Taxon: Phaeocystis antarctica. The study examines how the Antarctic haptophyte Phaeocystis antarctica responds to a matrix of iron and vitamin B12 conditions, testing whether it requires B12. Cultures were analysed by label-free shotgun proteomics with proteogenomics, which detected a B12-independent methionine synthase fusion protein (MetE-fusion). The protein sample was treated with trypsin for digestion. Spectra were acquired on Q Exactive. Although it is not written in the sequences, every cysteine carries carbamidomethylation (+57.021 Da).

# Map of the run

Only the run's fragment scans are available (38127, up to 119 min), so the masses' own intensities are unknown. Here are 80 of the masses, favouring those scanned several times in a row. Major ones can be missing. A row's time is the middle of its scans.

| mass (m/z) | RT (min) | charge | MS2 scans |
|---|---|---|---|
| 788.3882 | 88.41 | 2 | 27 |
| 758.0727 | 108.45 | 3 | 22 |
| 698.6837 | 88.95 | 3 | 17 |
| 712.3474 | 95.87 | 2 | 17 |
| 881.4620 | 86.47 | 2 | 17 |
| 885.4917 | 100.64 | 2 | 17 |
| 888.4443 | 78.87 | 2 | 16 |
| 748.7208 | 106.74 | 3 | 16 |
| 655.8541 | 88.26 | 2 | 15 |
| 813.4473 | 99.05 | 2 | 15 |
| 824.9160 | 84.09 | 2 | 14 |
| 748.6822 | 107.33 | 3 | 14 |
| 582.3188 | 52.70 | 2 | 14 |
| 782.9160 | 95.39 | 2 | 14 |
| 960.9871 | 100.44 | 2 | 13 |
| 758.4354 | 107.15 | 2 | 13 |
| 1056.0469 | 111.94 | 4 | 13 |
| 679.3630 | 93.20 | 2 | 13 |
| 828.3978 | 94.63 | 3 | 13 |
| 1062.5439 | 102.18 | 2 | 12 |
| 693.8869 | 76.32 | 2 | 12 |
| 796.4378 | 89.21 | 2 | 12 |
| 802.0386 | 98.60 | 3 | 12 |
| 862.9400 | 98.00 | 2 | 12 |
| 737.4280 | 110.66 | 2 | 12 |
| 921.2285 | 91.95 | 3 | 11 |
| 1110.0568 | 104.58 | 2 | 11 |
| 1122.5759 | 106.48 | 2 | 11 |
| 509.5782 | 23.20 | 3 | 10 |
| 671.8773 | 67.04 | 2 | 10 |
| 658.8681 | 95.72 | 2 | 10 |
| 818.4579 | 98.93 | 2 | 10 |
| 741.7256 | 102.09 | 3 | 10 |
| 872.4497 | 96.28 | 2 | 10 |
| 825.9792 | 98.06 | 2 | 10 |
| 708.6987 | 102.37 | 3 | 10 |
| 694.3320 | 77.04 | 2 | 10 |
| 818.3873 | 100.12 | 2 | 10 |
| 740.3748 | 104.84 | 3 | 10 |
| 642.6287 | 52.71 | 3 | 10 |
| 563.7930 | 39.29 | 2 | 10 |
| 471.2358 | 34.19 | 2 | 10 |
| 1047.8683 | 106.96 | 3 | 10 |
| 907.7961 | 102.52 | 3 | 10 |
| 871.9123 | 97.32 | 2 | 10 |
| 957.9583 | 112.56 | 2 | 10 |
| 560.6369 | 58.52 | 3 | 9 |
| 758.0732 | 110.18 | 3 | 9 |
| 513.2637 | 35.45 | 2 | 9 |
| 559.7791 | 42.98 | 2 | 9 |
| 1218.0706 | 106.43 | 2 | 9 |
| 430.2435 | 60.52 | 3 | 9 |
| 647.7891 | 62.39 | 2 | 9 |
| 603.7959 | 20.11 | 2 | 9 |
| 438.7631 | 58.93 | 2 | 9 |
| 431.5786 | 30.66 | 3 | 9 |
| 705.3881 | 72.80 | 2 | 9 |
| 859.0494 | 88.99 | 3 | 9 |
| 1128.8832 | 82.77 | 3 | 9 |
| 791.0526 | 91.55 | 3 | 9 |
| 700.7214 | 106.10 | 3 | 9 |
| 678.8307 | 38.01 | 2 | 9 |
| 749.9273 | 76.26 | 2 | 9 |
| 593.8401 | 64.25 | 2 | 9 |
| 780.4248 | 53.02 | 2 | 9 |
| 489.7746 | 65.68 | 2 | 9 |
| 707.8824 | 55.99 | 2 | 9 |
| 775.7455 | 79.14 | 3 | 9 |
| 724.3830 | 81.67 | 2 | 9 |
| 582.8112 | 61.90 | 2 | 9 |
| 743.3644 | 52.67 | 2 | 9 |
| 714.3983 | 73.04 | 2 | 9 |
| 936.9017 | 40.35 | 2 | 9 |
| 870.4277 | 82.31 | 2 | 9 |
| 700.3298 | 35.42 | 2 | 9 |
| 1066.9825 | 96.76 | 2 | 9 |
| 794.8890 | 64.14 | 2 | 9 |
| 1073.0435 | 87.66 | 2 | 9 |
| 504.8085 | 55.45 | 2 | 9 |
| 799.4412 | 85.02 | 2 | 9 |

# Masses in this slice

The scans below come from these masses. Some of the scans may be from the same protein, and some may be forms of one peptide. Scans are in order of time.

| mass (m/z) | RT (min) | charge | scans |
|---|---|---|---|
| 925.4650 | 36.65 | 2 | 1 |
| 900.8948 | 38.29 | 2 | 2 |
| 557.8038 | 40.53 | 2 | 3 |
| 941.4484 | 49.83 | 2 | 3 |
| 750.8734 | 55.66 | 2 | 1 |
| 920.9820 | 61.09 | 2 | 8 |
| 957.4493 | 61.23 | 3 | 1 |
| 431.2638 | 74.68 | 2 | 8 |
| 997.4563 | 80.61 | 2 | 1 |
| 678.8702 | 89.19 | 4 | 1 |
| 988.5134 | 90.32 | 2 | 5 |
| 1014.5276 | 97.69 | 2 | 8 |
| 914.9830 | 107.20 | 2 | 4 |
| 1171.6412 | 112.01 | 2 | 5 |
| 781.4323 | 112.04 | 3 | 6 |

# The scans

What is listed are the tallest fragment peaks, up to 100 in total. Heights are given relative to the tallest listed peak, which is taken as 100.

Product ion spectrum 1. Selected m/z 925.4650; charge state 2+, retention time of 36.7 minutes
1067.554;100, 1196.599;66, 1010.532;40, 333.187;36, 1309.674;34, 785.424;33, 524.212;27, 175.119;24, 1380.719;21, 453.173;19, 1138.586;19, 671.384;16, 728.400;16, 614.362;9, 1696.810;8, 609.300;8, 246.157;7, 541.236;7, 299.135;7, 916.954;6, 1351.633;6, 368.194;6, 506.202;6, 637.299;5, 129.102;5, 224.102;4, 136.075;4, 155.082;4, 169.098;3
Assigned peaks:
  175.12 y1
  246.16 y2
  333.19 y3
  614.36 y6
  671.38 y7
  728.40 y8
  785.42 y9
  1010.53 y11
  1067.55 y12
  1196.60 y13
  1309.67 y14
  1380.72 y15
  155.08 b2
  299.14 b4
  541.24 b7
  224.10 b3-H2O
  453.17 b6-NH3
  524.21 b7-NH3
  637.30 b8-NH3
  916.95 precursor-NH3²⁺
  169.10 internal PA
Possible identities:
1. GPSGGNALEGPQGGGPAISAR: firm
From: YchJ-like middle NTF2-like domain-containing protein (PANT1444_LOCUS5092, A0A7S0HEU9)

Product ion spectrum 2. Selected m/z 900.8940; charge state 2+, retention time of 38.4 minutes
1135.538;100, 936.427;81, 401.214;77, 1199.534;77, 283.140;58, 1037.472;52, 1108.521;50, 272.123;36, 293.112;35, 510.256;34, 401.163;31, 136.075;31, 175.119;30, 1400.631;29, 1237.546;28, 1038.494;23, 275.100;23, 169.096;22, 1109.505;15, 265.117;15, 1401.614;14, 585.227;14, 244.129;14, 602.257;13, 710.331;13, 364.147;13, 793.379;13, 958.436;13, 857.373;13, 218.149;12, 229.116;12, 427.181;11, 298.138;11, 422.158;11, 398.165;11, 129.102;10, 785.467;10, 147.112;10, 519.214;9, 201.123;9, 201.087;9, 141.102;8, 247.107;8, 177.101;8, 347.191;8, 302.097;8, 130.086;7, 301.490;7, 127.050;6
Assigned peaks:
  147.11 y1
  218.15 y2
  347.19 y3
  510.26 y4
  710.33 y6
  936.43 y8
  1037.47 y9
  1108.52 y10
  1237.55 y11
  1400.63 y12
  272.12 b3
  401.16 b4
  129.10 y1-H2O
  130.09 y1-NH3
  201.12 y2-NH3
  244.13 a3
  298.14 internal PEA
  364.15 internal YEA
  422.16 internal EYE
  427.18 internal PEAE
  136.08 immonium Y
Possible identities:
1. GDVEYEATPEAEYEAK: firm
From: YchJ-like middle NTF2-like domain-containing protein (PANT1444_LOCUS5092, A0A7S0HEU9)

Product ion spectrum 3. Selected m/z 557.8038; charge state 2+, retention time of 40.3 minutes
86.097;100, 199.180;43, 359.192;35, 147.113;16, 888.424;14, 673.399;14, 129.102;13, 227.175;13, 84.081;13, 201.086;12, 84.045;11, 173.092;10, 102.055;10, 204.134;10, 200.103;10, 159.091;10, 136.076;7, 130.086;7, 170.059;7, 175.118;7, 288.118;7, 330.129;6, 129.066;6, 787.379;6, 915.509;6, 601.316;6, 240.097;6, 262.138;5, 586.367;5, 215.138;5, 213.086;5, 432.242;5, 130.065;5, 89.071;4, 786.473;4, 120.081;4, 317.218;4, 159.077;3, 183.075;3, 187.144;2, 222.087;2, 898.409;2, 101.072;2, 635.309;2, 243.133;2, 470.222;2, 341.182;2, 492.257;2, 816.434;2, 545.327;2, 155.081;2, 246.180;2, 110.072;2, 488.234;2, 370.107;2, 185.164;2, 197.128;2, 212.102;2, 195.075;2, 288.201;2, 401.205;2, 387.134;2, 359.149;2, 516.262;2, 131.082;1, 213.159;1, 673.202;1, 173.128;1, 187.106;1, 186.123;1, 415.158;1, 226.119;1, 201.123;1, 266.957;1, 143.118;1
Assigned peaks:
  147.11 y1
  262.14 y2
  359.19 y3
  488.23 y4
  601.32 y5
  787.38 y7
  888.42 y8
  227.18 b2
  129.10 y1-H2O
  130.09 y1-NH3
  341.18 y3-H2O
  470.22 y4-H2O
  492.26 y9-H2O²⁺
  199.18 a2
  131.08 internal TG-CO
  159.08 internal TG
  187.14 internal LT-CO
  197.13 internal LT-H2O
  213.09 internal PD
  215.14 internal LT
  243.13 internal EL
  288.12 internal TGE
  401.21 internal LTGE
  84.05 immonium E-H2O
  84.08 immonium K-NH3
  86.10 immonium L/I
  102.06 immonium E
Possible identities:
1. LLTGELEPDK: firm
From: ABC transporter domain-containing protein (PANT1444_LOCUS2853, A0A7S0E382)

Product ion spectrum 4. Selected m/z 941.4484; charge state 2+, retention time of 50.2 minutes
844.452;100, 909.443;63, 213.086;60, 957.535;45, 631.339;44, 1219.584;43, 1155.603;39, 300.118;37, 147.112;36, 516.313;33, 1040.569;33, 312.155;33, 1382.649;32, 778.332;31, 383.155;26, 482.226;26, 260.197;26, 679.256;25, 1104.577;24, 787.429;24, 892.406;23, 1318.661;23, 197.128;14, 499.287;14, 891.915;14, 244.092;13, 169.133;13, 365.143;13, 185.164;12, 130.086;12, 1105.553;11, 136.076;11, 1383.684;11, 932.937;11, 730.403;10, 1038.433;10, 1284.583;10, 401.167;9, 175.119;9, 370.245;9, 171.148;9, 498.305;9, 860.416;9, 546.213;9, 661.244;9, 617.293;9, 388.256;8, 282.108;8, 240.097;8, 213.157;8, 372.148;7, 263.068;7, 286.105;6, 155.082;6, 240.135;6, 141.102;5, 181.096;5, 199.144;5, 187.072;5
Assigned peaks:
  147.11 y1
  260.20 y2
  388.26 y3
  516.31 y4
  631.34 y5
  730.40 y6
  787.43 y7
  844.45 y8
  957.54 y9
  1104.58 y10
  1219.58 y11
  1382.65 y12
  891.92 y16²⁺
  197.13 b2
  312.16 b3
  778.33 b7
  1038.43 b9
  130.09 y1-NH3
  370.25 y3-H2O
  498.31 y4-H2O
  499.29 y4-NH3
  1040.57 y10-CH4SO
  1155.60 y11-CH4SO
  1318.66 y12-CH4SO
  482.23 b5-H2O
  169.13 a2
  909.44 precursor-CH4SO²⁺
  932.94 precursor-NH3²⁺
  213.09 internal PD
  244.09 internal DQ
  263.07 internal DM(+15.99)
  282.11 internal PDS-H2O
  300.12 internal PDS
  372.15 internal DQQ
  401.17 internal PDST
  679.26 internal PDSTYD
  136.08 immonium Y
Possible identities:
1. VPDSTYDM(+15.99)IGGVDQQIK: firm
From: Proteasomal ATPase OB C-terminal domain-containing protein (PANT1444_LOCUS8062, A0A7S0HI77)

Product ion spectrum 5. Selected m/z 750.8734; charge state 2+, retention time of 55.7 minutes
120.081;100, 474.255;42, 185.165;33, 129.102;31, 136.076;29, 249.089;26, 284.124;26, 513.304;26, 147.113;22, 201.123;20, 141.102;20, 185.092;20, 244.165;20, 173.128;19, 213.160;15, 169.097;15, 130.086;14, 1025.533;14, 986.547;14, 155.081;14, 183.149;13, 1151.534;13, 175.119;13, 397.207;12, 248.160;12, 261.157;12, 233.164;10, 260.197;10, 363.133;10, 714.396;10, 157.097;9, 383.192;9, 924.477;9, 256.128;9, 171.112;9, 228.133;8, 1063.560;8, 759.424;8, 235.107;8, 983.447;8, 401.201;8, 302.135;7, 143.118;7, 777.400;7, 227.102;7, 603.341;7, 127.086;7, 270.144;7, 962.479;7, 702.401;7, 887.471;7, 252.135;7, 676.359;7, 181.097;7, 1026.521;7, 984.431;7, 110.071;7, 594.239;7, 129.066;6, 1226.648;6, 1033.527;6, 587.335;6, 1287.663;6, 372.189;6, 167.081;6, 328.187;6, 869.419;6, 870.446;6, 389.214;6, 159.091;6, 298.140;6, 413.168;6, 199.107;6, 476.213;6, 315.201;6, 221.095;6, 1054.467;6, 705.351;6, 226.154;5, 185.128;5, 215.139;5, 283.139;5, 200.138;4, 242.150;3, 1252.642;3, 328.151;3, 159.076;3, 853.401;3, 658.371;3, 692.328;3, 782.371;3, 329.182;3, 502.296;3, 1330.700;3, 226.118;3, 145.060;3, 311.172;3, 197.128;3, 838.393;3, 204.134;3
Assigned peaks:
  147.11 y1
  244.17 y2
  315.20 y3
  513.30 y5
  676.36 y6
  777.40 y7
  389.21 y7²⁺
  924.48 y8
  1025.53 y9
  1252.64 y11
  249.09 b2
  363.13 b3
  476.21 b4
  129.10 y1-H2O
  130.09 y1-NH3
  226.15 y2-H2O
  185.09 b2-CH4SO
  221.10 a2
  252.14 internal PTA-H2O
  270.14 internal PTA
  311.17 internal TNI-H2O
  329.18 internal TNI
  120.08 immonium F
  136.08 immonium Y
Possible identities:
1. M(+15.99)TNITFTYPTAPK: firm
From: ABC transporter domain-containing protein (PANT1444_LOCUS2853, A0A7S0E382)

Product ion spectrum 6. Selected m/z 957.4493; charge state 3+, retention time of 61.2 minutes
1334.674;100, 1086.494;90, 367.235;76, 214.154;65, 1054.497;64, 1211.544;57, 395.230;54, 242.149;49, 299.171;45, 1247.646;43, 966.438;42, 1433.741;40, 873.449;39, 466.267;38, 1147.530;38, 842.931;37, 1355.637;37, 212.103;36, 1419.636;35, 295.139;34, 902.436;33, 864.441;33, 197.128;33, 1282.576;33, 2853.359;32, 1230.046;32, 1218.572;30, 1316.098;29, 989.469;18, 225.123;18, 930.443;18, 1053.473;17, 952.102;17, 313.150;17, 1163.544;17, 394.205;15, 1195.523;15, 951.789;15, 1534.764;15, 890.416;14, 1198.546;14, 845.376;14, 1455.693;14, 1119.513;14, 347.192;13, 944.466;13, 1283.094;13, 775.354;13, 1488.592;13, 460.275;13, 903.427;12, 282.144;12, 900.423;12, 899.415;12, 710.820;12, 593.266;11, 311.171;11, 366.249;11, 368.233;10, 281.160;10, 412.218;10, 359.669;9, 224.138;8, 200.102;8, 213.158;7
Assigned peaks:
  593.27 y5
  966.44 y8
  1053.47 y9
  1211.54 y11
  1282.58 y12
  1419.64 y13
  845.38 y16²⁺
  1086.49 y21²⁺
  1230.05 y24²⁺
  242.15 b2
  299.17 b3
  902.44 y8-CH4SO
  989.47 y9-CH4SO
  1218.57 y12-CH4SO
  1355.64 y13-CH4SO
  1054.50 y21-CH4SO²⁺
  224.14 b2-H2O
  225.12 b2-NH3
  281.16 b3-H2O
  282.14 b3-NH3
  395.23 b4-NH3
  466.27 b5-NH3
  900.42 b19-H2O²⁺
  214.15 a2
  951.79 precursor-NH3³⁺
  311.17 internal PNV
Possible identities:
1. QLGLASEPNVGDNGVHASASPFEAM(+15.99)AER: good
From: Nucleoside-diphosphate kinase (PANT1444_LOCUS7140, A0A7S0EGH4)

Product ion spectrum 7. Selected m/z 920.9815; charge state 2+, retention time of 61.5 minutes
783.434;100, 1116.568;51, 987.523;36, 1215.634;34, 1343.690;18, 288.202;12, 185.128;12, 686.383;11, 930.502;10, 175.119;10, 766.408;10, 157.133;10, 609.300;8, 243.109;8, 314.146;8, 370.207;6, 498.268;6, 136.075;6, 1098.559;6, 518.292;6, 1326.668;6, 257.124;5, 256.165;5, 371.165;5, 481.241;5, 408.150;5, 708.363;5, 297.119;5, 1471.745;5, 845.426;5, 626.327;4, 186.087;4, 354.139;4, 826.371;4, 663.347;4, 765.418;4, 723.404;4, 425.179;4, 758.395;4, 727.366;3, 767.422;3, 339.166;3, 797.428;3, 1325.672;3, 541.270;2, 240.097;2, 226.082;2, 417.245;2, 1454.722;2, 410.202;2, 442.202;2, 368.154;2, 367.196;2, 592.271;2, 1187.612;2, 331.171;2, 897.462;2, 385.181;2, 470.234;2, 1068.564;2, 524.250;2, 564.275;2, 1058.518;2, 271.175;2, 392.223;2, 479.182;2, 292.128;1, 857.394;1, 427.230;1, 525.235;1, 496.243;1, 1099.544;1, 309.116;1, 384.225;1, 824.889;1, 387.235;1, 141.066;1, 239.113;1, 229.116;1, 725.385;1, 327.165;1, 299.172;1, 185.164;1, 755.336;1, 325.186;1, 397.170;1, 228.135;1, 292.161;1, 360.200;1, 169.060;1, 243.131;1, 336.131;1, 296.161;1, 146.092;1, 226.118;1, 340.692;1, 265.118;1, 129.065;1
Assigned peaks:
  175.12 y1
  288.20 y2
  417.25 y3
  518.29 y4
  686.38 y6
  783.43 y7
  930.50 y8
  987.52 y9
  1116.57 y10
  1215.63 y11
  1343.69 y12
  1471.75 y13
  185.13 b2
  256.17 b3
  370.21 b4
  498.27 b5
  626.33 b6
  725.39 b7
  1058.52 b10
  271.18 y2-NH3
  765.42 y7-H2O
  766.41 y7-NH3
  1098.56 y10-H2O
  1099.54 y10-NH3
  1325.67 y12-H2O
  1326.67 y12-NH3
  663.35 y12-H2O²⁺
  1454.72 y13-NH3
  481.24 b5-NH3
  609.30 b6-NH3
  708.36 b7-NH3
  157.13 a2
  186.09 internal AN
  228.14 internal QV
  229.12 internal VE
  243.11 internal NQ
  243.13 internal EL
  257.12 internal QQ
  299.17 internal IAN
  314.15 internal ANQ
  367.20 internal PPAT
  371.17 internal NQQ
  427.23 internal IANQ
  442.20 internal ANQQ
  470.23 internal NQQV
  496.24 internal PPATE
Possible identities:
1. AIANQQVEGFPPATELR: firm
From: ABC transporter domain-containing protein (PANT1444_LOCUS2853, A0A7S0E382)

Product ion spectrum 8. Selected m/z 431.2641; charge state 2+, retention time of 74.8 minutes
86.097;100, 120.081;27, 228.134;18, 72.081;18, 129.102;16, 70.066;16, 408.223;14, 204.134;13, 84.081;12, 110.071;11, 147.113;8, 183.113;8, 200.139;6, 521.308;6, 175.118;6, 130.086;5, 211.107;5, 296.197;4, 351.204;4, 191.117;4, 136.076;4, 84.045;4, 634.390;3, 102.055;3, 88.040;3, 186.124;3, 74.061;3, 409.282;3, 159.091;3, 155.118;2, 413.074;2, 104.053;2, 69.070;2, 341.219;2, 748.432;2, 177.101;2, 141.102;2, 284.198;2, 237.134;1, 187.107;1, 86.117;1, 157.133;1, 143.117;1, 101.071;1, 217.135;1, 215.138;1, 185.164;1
Assigned peaks:
  147.11 y1
  204.13 y2
  351.20 y3
  408.22 y4
  521.31 y5
  634.39 y6
  748.43 y7
  228.13 b2
  341.22 b3
  129.10 y1-H2O
  130.09 y1-NH3
  186.12 y2-H2O
  187.11 y2-NH3
  211.11 b2-NH3
  200.14 a2
  284.20 internal LLG
  84.08 immonium K-NH3
  86.10 immonium L/I
  120.08 immonium F
Possible identities:
1. LNLLGFGK: firm
From: ABC transporter domain-containing protein (PANT1444_LOCUS2853, A0A7S0E382)

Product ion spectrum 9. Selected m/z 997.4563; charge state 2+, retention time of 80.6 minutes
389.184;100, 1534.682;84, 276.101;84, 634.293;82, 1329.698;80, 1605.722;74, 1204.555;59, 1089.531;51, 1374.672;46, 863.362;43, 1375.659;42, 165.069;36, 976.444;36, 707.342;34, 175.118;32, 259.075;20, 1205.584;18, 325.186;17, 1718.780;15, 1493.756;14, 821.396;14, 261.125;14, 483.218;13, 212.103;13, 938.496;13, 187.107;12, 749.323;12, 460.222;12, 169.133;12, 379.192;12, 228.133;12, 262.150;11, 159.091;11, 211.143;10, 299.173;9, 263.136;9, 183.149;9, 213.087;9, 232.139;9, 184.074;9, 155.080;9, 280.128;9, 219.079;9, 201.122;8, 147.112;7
Assigned peaks: none
Possible identities: unidentified

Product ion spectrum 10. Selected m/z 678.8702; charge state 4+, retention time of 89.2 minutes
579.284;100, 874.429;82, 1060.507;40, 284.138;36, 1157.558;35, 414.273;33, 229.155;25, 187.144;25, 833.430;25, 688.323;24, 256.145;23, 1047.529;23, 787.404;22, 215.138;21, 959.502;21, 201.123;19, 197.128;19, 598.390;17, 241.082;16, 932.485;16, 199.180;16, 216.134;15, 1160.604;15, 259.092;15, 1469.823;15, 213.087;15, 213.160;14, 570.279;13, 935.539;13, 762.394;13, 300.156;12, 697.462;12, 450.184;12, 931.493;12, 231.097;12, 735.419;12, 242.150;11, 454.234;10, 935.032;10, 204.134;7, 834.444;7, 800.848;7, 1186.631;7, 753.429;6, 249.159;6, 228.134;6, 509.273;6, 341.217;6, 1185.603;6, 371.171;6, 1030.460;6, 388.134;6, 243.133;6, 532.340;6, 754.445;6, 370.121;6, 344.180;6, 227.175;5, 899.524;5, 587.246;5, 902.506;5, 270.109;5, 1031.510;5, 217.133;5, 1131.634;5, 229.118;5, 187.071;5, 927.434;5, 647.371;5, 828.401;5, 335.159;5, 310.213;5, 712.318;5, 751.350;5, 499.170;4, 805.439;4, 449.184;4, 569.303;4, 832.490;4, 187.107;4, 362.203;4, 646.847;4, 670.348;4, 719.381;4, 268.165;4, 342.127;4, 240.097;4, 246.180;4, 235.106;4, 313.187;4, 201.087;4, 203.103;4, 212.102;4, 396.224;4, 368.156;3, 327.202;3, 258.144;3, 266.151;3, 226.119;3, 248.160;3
Assigned peaks:
  248.16 y2
  532.34 y5
  647.37 y6
  762.39 y7
  833.43 y8
  1047.53 y10
  1160.60 y11
  1469.82 y14
  735.42 y14²⁺
  899.52 y17²⁺
  935.03 y18²⁺
  215.14 b2
  344.18 b3
  197.13 b2-H2O
  187.14 a2
  935.54 y18²⁺ iso1
Possible identities:
1. LTEEEELALSKPVLIDVADDKGVTK: firm
From: ABC transporter domain-containing protein (PANT1444_LOCUS2853, A0A7S0E382)

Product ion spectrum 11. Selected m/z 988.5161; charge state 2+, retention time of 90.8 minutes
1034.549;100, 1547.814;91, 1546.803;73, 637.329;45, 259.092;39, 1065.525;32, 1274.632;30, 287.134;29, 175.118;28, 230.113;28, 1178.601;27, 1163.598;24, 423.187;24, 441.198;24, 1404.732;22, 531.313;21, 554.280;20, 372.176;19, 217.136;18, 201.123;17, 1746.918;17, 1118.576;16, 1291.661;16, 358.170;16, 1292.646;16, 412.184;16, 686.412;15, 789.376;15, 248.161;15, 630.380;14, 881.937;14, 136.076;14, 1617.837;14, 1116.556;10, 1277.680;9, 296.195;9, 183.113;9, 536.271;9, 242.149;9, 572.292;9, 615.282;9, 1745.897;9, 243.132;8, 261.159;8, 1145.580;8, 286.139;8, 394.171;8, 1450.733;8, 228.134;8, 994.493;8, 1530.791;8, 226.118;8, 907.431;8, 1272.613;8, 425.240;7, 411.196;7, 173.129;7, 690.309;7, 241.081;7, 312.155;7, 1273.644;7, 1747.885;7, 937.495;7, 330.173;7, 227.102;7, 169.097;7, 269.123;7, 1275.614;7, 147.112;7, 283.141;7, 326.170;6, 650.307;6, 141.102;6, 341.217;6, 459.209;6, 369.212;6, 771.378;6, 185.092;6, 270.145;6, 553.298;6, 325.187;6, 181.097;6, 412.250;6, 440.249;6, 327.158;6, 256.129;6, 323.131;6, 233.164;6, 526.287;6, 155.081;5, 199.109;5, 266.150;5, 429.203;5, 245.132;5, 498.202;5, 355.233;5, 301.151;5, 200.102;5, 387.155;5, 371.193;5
Assigned peaks:
  147.11 y1
  531.31 y5
  630.38 y6
  937.50 y9
  1034.55 y10
  1163.60 y11
  1291.66 y12
  1404.73 y13
  259.09 b2
  372.18 b3
  459.21 b4
  572.29 b5
  1145.58 y11-H2O
  1273.64 y12-H2O
  1274.63 y12-NH3
  637.33 y12-H2O²⁺
  241.08 b2-H2O
  441.20 b4-H2O
  554.28 b5-H2O
  286.14 internal VGE
  355.23 internal LLQ
  371.19 internal LQE
  412.18 internal QEPG
  136.08 immonium Y
Possible identities:
1. EELSLLQEPGSYVGEVVK: firm
From: Proteasomal ATPase OB C-terminal domain-containing protein (PANT1444_LOCUS8062, A0A7S0HI77)

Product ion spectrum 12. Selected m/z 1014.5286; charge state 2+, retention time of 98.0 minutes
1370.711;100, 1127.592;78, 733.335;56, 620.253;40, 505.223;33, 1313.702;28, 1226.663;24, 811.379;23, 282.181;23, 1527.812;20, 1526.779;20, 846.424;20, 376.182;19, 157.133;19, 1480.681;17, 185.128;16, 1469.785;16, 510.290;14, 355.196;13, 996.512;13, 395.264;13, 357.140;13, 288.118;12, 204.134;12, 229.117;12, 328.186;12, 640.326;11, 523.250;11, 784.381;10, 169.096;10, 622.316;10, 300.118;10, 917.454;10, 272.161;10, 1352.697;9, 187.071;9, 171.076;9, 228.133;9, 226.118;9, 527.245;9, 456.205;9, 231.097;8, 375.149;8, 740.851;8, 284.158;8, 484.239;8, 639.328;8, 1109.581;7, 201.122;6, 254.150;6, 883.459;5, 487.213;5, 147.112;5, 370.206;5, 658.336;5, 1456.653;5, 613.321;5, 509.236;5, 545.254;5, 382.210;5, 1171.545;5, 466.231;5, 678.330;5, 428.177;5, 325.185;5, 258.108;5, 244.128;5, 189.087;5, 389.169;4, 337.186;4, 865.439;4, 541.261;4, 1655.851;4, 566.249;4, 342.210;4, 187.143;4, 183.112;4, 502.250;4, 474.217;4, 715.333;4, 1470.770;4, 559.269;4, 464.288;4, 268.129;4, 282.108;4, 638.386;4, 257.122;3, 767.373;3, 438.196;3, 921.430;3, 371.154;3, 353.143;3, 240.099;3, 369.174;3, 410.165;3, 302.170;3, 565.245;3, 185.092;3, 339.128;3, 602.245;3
Assigned peaks:
  147.11 y1
  204.13 y2
  376.18 y4
  505.22 y5
  620.25 y6
  733.34 y7
  846.42 y8
  917.45 y9
  1127.59 y11
  1226.66 y12
  1313.70 y13
  1370.71 y14
  1469.79 y15
  1655.85 y17
  185.13 b2
  272.16 b3
  502.25 b5
  559.27 b6
  658.34 b7
  487.21 y5-H2O
  602.25 y6-H2O
  715.33 y7-H2O
  1109.58 y11-H2O
  1352.70 y14-H2O
  254.15 b3-H2O
  355.20 b4-H2O
  484.24 b5-H2O
  541.26 b6-H2O
  640.33 b7-H2O
  784.38 b9-H2O
  883.46 b10-H2O
  157.13 a2
  169.10 internal PA
  171.08 internal ST-H2O
  183.11 internal LS-H2O
  187.07 internal EG
  189.09 internal ST
  201.12 internal LS
  226.12 internal VGS-H2O
  229.12 internal LD
  231.10 internal TE
  244.13 internal VGS
  282.18 internal LPA
  284.16 internal LST-H2O
  288.12 internal TEG
  302.17 internal LST
  375.15 internal STEG
  395.26 internal LPAI
  510.29 internal PAILD
Possible identities:
1. ALSTEGVGSVLPAILDEGDGK: firm
From: ABC transporter domain-containing protein (PANT1444_LOCUS2853, A0A7S0E382)

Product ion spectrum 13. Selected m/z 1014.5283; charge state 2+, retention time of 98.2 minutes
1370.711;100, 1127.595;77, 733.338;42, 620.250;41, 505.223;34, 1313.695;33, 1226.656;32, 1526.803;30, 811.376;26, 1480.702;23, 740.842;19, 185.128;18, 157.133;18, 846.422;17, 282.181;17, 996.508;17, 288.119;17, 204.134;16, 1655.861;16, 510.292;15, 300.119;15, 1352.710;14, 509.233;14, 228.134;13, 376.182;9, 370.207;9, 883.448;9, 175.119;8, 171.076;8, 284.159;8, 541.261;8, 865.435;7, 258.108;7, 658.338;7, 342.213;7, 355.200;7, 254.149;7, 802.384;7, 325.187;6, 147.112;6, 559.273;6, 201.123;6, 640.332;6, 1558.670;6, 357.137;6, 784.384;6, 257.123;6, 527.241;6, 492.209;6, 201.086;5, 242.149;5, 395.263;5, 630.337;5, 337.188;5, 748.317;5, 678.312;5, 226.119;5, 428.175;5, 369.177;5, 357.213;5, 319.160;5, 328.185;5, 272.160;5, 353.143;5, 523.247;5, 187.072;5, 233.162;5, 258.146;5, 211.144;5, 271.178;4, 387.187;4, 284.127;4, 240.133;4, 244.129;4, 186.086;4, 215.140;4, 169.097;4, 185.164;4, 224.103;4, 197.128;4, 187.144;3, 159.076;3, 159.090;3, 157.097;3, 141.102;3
The same precursor as scan 12 and at about the same time. Recurring here: scan 12's y6, y7, y8, y11, y12, y13, y14 and y17.
Assigned peaks:
  147.11 y1
  204.13 y2
  319.16 y3
  376.18 y4
  505.22 y5
  620.25 y6
  733.34 y7
  846.42 y8
  1127.60 y11
  1226.66 y12
  1313.70 y13
  1370.71 y14
  1526.80 y16
  1655.86 y17
  185.13 b2
  272.16 b3
  559.27 b6
  658.34 b7
  802.38 b9
  996.51 y10-H2O
  1352.71 y14-H2O
  254.15 b3-H2O
  355.20 b4-H2O
  541.26 b6-H2O
  640.33 b7-H2O
  784.38 b9-H2O
  883.45 b10-H2O
  157.13 a2
  141.10 internal PA-CO
  157.10 internal GV
  159.08 internal EG-CO
  169.10 internal PA
  187.07 internal EG
  201.12 internal LS
  211.14 internal LP
  226.12 internal VGS-H2O
  244.13 internal VGS
  282.18 internal LPA
  288.12 internal TEG
  357.21 internal GSVL
  387.19 internal TEGV
  395.26 internal LPAI
  510.29 internal PAILD
Possible identities:
1. ALSTEGVGSVLPAILDEGDGK: firm
From: ABC transporter domain-containing protein (PANT1444_LOCUS2853, A0A7S0E382)

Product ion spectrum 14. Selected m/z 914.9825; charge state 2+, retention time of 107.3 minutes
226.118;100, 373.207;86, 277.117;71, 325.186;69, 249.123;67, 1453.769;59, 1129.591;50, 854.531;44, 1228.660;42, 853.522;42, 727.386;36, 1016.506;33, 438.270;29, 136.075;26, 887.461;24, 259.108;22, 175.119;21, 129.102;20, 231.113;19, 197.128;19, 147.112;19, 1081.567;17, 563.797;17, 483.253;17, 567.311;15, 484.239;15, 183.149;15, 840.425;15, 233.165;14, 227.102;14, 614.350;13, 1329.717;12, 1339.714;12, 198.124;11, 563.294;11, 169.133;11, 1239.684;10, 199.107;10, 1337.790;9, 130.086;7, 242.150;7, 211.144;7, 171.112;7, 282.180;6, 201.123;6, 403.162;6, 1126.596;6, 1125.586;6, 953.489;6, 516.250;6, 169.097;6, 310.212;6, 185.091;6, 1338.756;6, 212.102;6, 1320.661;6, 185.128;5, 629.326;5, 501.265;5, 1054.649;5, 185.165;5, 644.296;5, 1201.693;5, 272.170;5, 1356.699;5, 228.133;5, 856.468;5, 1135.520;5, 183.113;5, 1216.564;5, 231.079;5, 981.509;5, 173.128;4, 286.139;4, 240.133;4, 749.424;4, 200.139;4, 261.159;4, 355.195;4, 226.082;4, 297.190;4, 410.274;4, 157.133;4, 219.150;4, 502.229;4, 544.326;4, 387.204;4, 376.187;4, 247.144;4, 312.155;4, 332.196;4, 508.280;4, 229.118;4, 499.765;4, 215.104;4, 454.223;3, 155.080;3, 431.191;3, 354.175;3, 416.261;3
Assigned peaks:
  147.11 y1
  373.21 y3
  501.27 y4
  614.35 y5
  887.46 y7
  1016.51 y8
  1129.59 y9
  1228.66 y10
  1453.77 y12
  727.39 y12²⁺
  277.12 b2
  376.19 b3
  129.10 y1-H2O
  130.09 y1-NH3
  355.20 y3-H2O
  483.25 y4-H2O
  484.24 y4-NH3
  259.11 b2-H2O
  249.12 a2
  169.13 internal VP-CO
  197.13 internal VP
  198.12 internal PQ-CO
  199.11 internal PE-CO
  200.14 internal QV-CO
  219.15 internal FV-CO
  226.12 internal PQ
  227.10 internal PE
  228.13 internal QV
  242.15 internal LQ
  247.14 internal FV
  325.19 internal VPQ
  387.20 internal CIL
  403.16 internal IEC
  438.27 internal PQVI
  502.23 internal VIEC
  516.25 internal IECI
  567.31 internal PQVIE
Possible identities:
1. EFVPQVIECILQPEK: firm
From: ABC transporter domain-containing protein (PANT1444_LOCUS2853, A0A7S0E382)

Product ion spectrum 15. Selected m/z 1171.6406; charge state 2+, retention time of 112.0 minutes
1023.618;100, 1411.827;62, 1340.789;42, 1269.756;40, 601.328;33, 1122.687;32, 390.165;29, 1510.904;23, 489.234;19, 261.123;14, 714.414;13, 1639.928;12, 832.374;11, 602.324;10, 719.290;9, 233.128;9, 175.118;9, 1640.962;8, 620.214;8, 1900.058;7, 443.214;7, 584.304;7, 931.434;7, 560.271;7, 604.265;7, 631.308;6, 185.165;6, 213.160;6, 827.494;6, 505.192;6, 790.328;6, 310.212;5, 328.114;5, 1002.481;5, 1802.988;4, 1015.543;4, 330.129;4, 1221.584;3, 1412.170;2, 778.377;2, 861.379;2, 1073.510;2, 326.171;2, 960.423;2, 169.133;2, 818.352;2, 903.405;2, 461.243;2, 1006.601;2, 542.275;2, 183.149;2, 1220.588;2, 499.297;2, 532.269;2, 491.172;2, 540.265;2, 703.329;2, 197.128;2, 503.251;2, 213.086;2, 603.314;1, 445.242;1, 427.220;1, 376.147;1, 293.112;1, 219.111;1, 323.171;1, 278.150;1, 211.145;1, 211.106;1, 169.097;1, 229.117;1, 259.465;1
Assigned peaks:
  175.12 y1
  601.33 y5
  714.41 y6
  827.49 y7
  1023.62 y9
  1122.69 y10
  1269.76 y11
  1340.79 y12
  1411.83 y13
  1510.90 y14
  1639.93 y15
  1802.99 y16
  1900.06 y17
  213.16 b2
  443.21 b4
  540.27 b5
  703.33 b6
  832.37 b7
  931.43 b8
  1002.48 b9
  1073.51 b10
  1220.59 b11
  584.30 y5-NH3
  1006.60 y9-NH3
  185.17 a2
  169.13 internal VP-CO
  183.15 internal LP-CO
  197.13 internal VP
  211.11 internal EV-H2O
  211.15 internal LP
  213.09 internal DP
  219.11 internal AF
  229.12 internal EV
  233.13 internal PY-CO
  261.12 internal PY
  293.11 internal YE
  310.21 internal PVL
  328.11 internal DDP
  330.13 internal VDD
  376.15 internal DPY
  390.17 internal PYE
  427.22 internal PSLE
  489.23 internal PYEV
  505.19 internal DPYE
  560.27 internal PYEVA
  631.31 internal PYEVAA
  1221.58 b11 iso1
Possible identities:
1. LVDDPYEVAAFVPVLLPSLER: firm
From: ABC transporter domain-containing protein (PANT1444_LOCUS2853, A0A7S0E382)

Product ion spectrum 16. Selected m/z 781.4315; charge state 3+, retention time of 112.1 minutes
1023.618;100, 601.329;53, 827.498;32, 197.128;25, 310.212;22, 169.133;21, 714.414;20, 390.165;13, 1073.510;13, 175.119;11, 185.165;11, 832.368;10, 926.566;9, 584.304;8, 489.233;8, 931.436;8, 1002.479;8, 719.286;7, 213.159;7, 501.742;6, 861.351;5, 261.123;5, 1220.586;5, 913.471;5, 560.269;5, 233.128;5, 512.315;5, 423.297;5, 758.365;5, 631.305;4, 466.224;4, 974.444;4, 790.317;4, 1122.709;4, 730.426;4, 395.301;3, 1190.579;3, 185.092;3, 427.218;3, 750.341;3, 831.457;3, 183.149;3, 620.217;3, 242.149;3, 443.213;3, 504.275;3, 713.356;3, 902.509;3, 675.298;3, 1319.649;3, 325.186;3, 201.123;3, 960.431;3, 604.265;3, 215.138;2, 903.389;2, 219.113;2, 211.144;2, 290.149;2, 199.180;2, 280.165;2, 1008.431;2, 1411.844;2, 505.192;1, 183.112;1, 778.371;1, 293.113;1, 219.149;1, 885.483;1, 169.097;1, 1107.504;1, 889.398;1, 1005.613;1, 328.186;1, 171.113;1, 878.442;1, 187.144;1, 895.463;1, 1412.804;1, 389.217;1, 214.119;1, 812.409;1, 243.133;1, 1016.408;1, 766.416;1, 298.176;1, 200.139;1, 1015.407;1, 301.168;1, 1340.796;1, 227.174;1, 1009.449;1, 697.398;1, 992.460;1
Same neutral mass as scan 15, at another charge and at about the same time. The peaks in common include that scan's b11, y1, y5, y6, y7, y9, y12 and y13.
Assigned peaks:
  175.12 y1
  504.28 y4
  601.33 y5
  301.17 y5²⁺
  714.41 y6
  827.50 y7
  926.57 y8
  1023.62 y9
  512.32 y9²⁺
  1340.80 y12
  1411.84 y13
  213.16 b2
  328.19 b3
  443.21 b4
  832.37 b7
  931.44 b8
  1002.48 b9
  1073.51 b10
  1220.59 b11
  1319.65 b12
  584.30 y5-NH3
  697.40 y6-NH3
  1005.61 y9-H2O
  185.17 a2
  169.13 internal VP-CO
  171.11 internal VA
  183.11 internal SL-H2O
  183.15 internal LP-CO
  185.09 internal PS
  197.13 internal VP
  199.18 internal LL-CO
  201.12 internal SL
  211.14 internal LP
  215.14 internal LE-CO
  219.11 internal AF
  227.17 internal LL
  233.13 internal PY-CO
  242.15 internal VAA
  243.13 internal LE
  261.12 internal PY
  280.17 internal LPS-H2O
  290.15 internal AAF
  293.11 internal YE
  298.18 internal LPS
  310.21 internal PVL
  389.22 internal VAAF
  390.17 internal PYE
  423.30 internal PVLL
  427.22 internal PSLE
  489.23 internal PYEV
  505.19 internal DPYE
  560.27 internal PYEVA
  631.31 internal PYEVAA
Possible identities:
1. LVDDPYEVAAFVPVLLPSLER: good
From: ABC transporter domain-containing protein (PANT1444_LOCUS2853, A0A7S0E382)

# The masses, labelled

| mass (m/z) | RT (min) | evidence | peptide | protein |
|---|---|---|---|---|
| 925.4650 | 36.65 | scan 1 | GPSGGNALEGPQGGGPAISAR | YchJ-like middle NTF2-like domain-containing protein (A0A7S0HEU9) |
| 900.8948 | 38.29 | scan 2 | GDVEYEATPEAEYEAK | YchJ-like middle NTF2-like domain-containing protein (A0A7S0HEU9) |
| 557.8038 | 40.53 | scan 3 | LLTGELEPDK | ABC transporter domain-containing protein (A0A7S0E382) |
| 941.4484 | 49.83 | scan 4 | VPDSTYDM(+15.99)IGGVDQQIK | Proteasomal ATPase OB C-terminal domain-containing protein (A0A7S0HI77) |
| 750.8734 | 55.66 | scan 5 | M(+15.99)TNITFTYPTAPK | ABC transporter domain-containing protein (A0A7S0E382) |
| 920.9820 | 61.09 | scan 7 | AIANQQVEGFPPATELR | ABC transporter domain-containing protein (A0A7S0E382) |
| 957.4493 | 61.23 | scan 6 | QLGLASEPNVGDNGVHASASPFEAM(+15.99)AER | Nucleoside-diphosphate kinase (A0A7S0EGH4) |
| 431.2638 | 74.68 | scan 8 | LNLLGFGK | ABC transporter domain-containing protein (A0A7S0E382) |
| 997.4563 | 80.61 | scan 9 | unassigned | - |
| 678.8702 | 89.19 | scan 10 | LTEEEELALSKPVLIDVADDKGVTK | ABC transporter domain-containing protein (A0A7S0E382) |
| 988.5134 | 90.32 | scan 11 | EELSLLQEPGSYVGEVVK | Proteasomal ATPase OB C-terminal domain-containing protein (A0A7S0HI77) |
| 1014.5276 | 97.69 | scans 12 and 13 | ALSTEGVGSVLPAILDEGDGK | ABC transporter domain-containing protein (A0A7S0E382) |
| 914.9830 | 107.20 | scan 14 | EFVPQVIECILQPEK | ABC transporter domain-containing protein (A0A7S0E382) |
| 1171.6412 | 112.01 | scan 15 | LVDDPYEVAAFVPVLLPSLER | ABC transporter domain-containing protein (A0A7S0E382) |
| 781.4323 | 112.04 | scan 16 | LVDDPYEVAAFVPVLLPSLER | ABC transporter domain-containing protein (A0A7S0E382) |

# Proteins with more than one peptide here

- Scans 1 and 2: 2 peptides of YchJ-like middle NTF2-like domain-containing protein (PANT1444_LOCUS5092, A0A7S0HEU9). These scans cover residues 43-63 and 256-271 of its 274 residues.
- Scans 3, 5, 7, 8, 10, 12, 13, 14, 15 and 16: 8 peptides of ABC transporter domain-containing protein (PANT1444_LOCUS2853, A0A7S0E382). These scans cover residues 127-147, 213-227, 281-301, 473-489, 681-693, 725-734, 791-815 and 856-863 of its 1064 residues.
- Scans 4 and 11: 2 peptides of Proteasomal ATPase OB C-terminal domain-containing protein (PANT1444_LOCUS8062, A0A7S0HI77). These scans cover residues 75-92 and 157-173 of its 226 residues.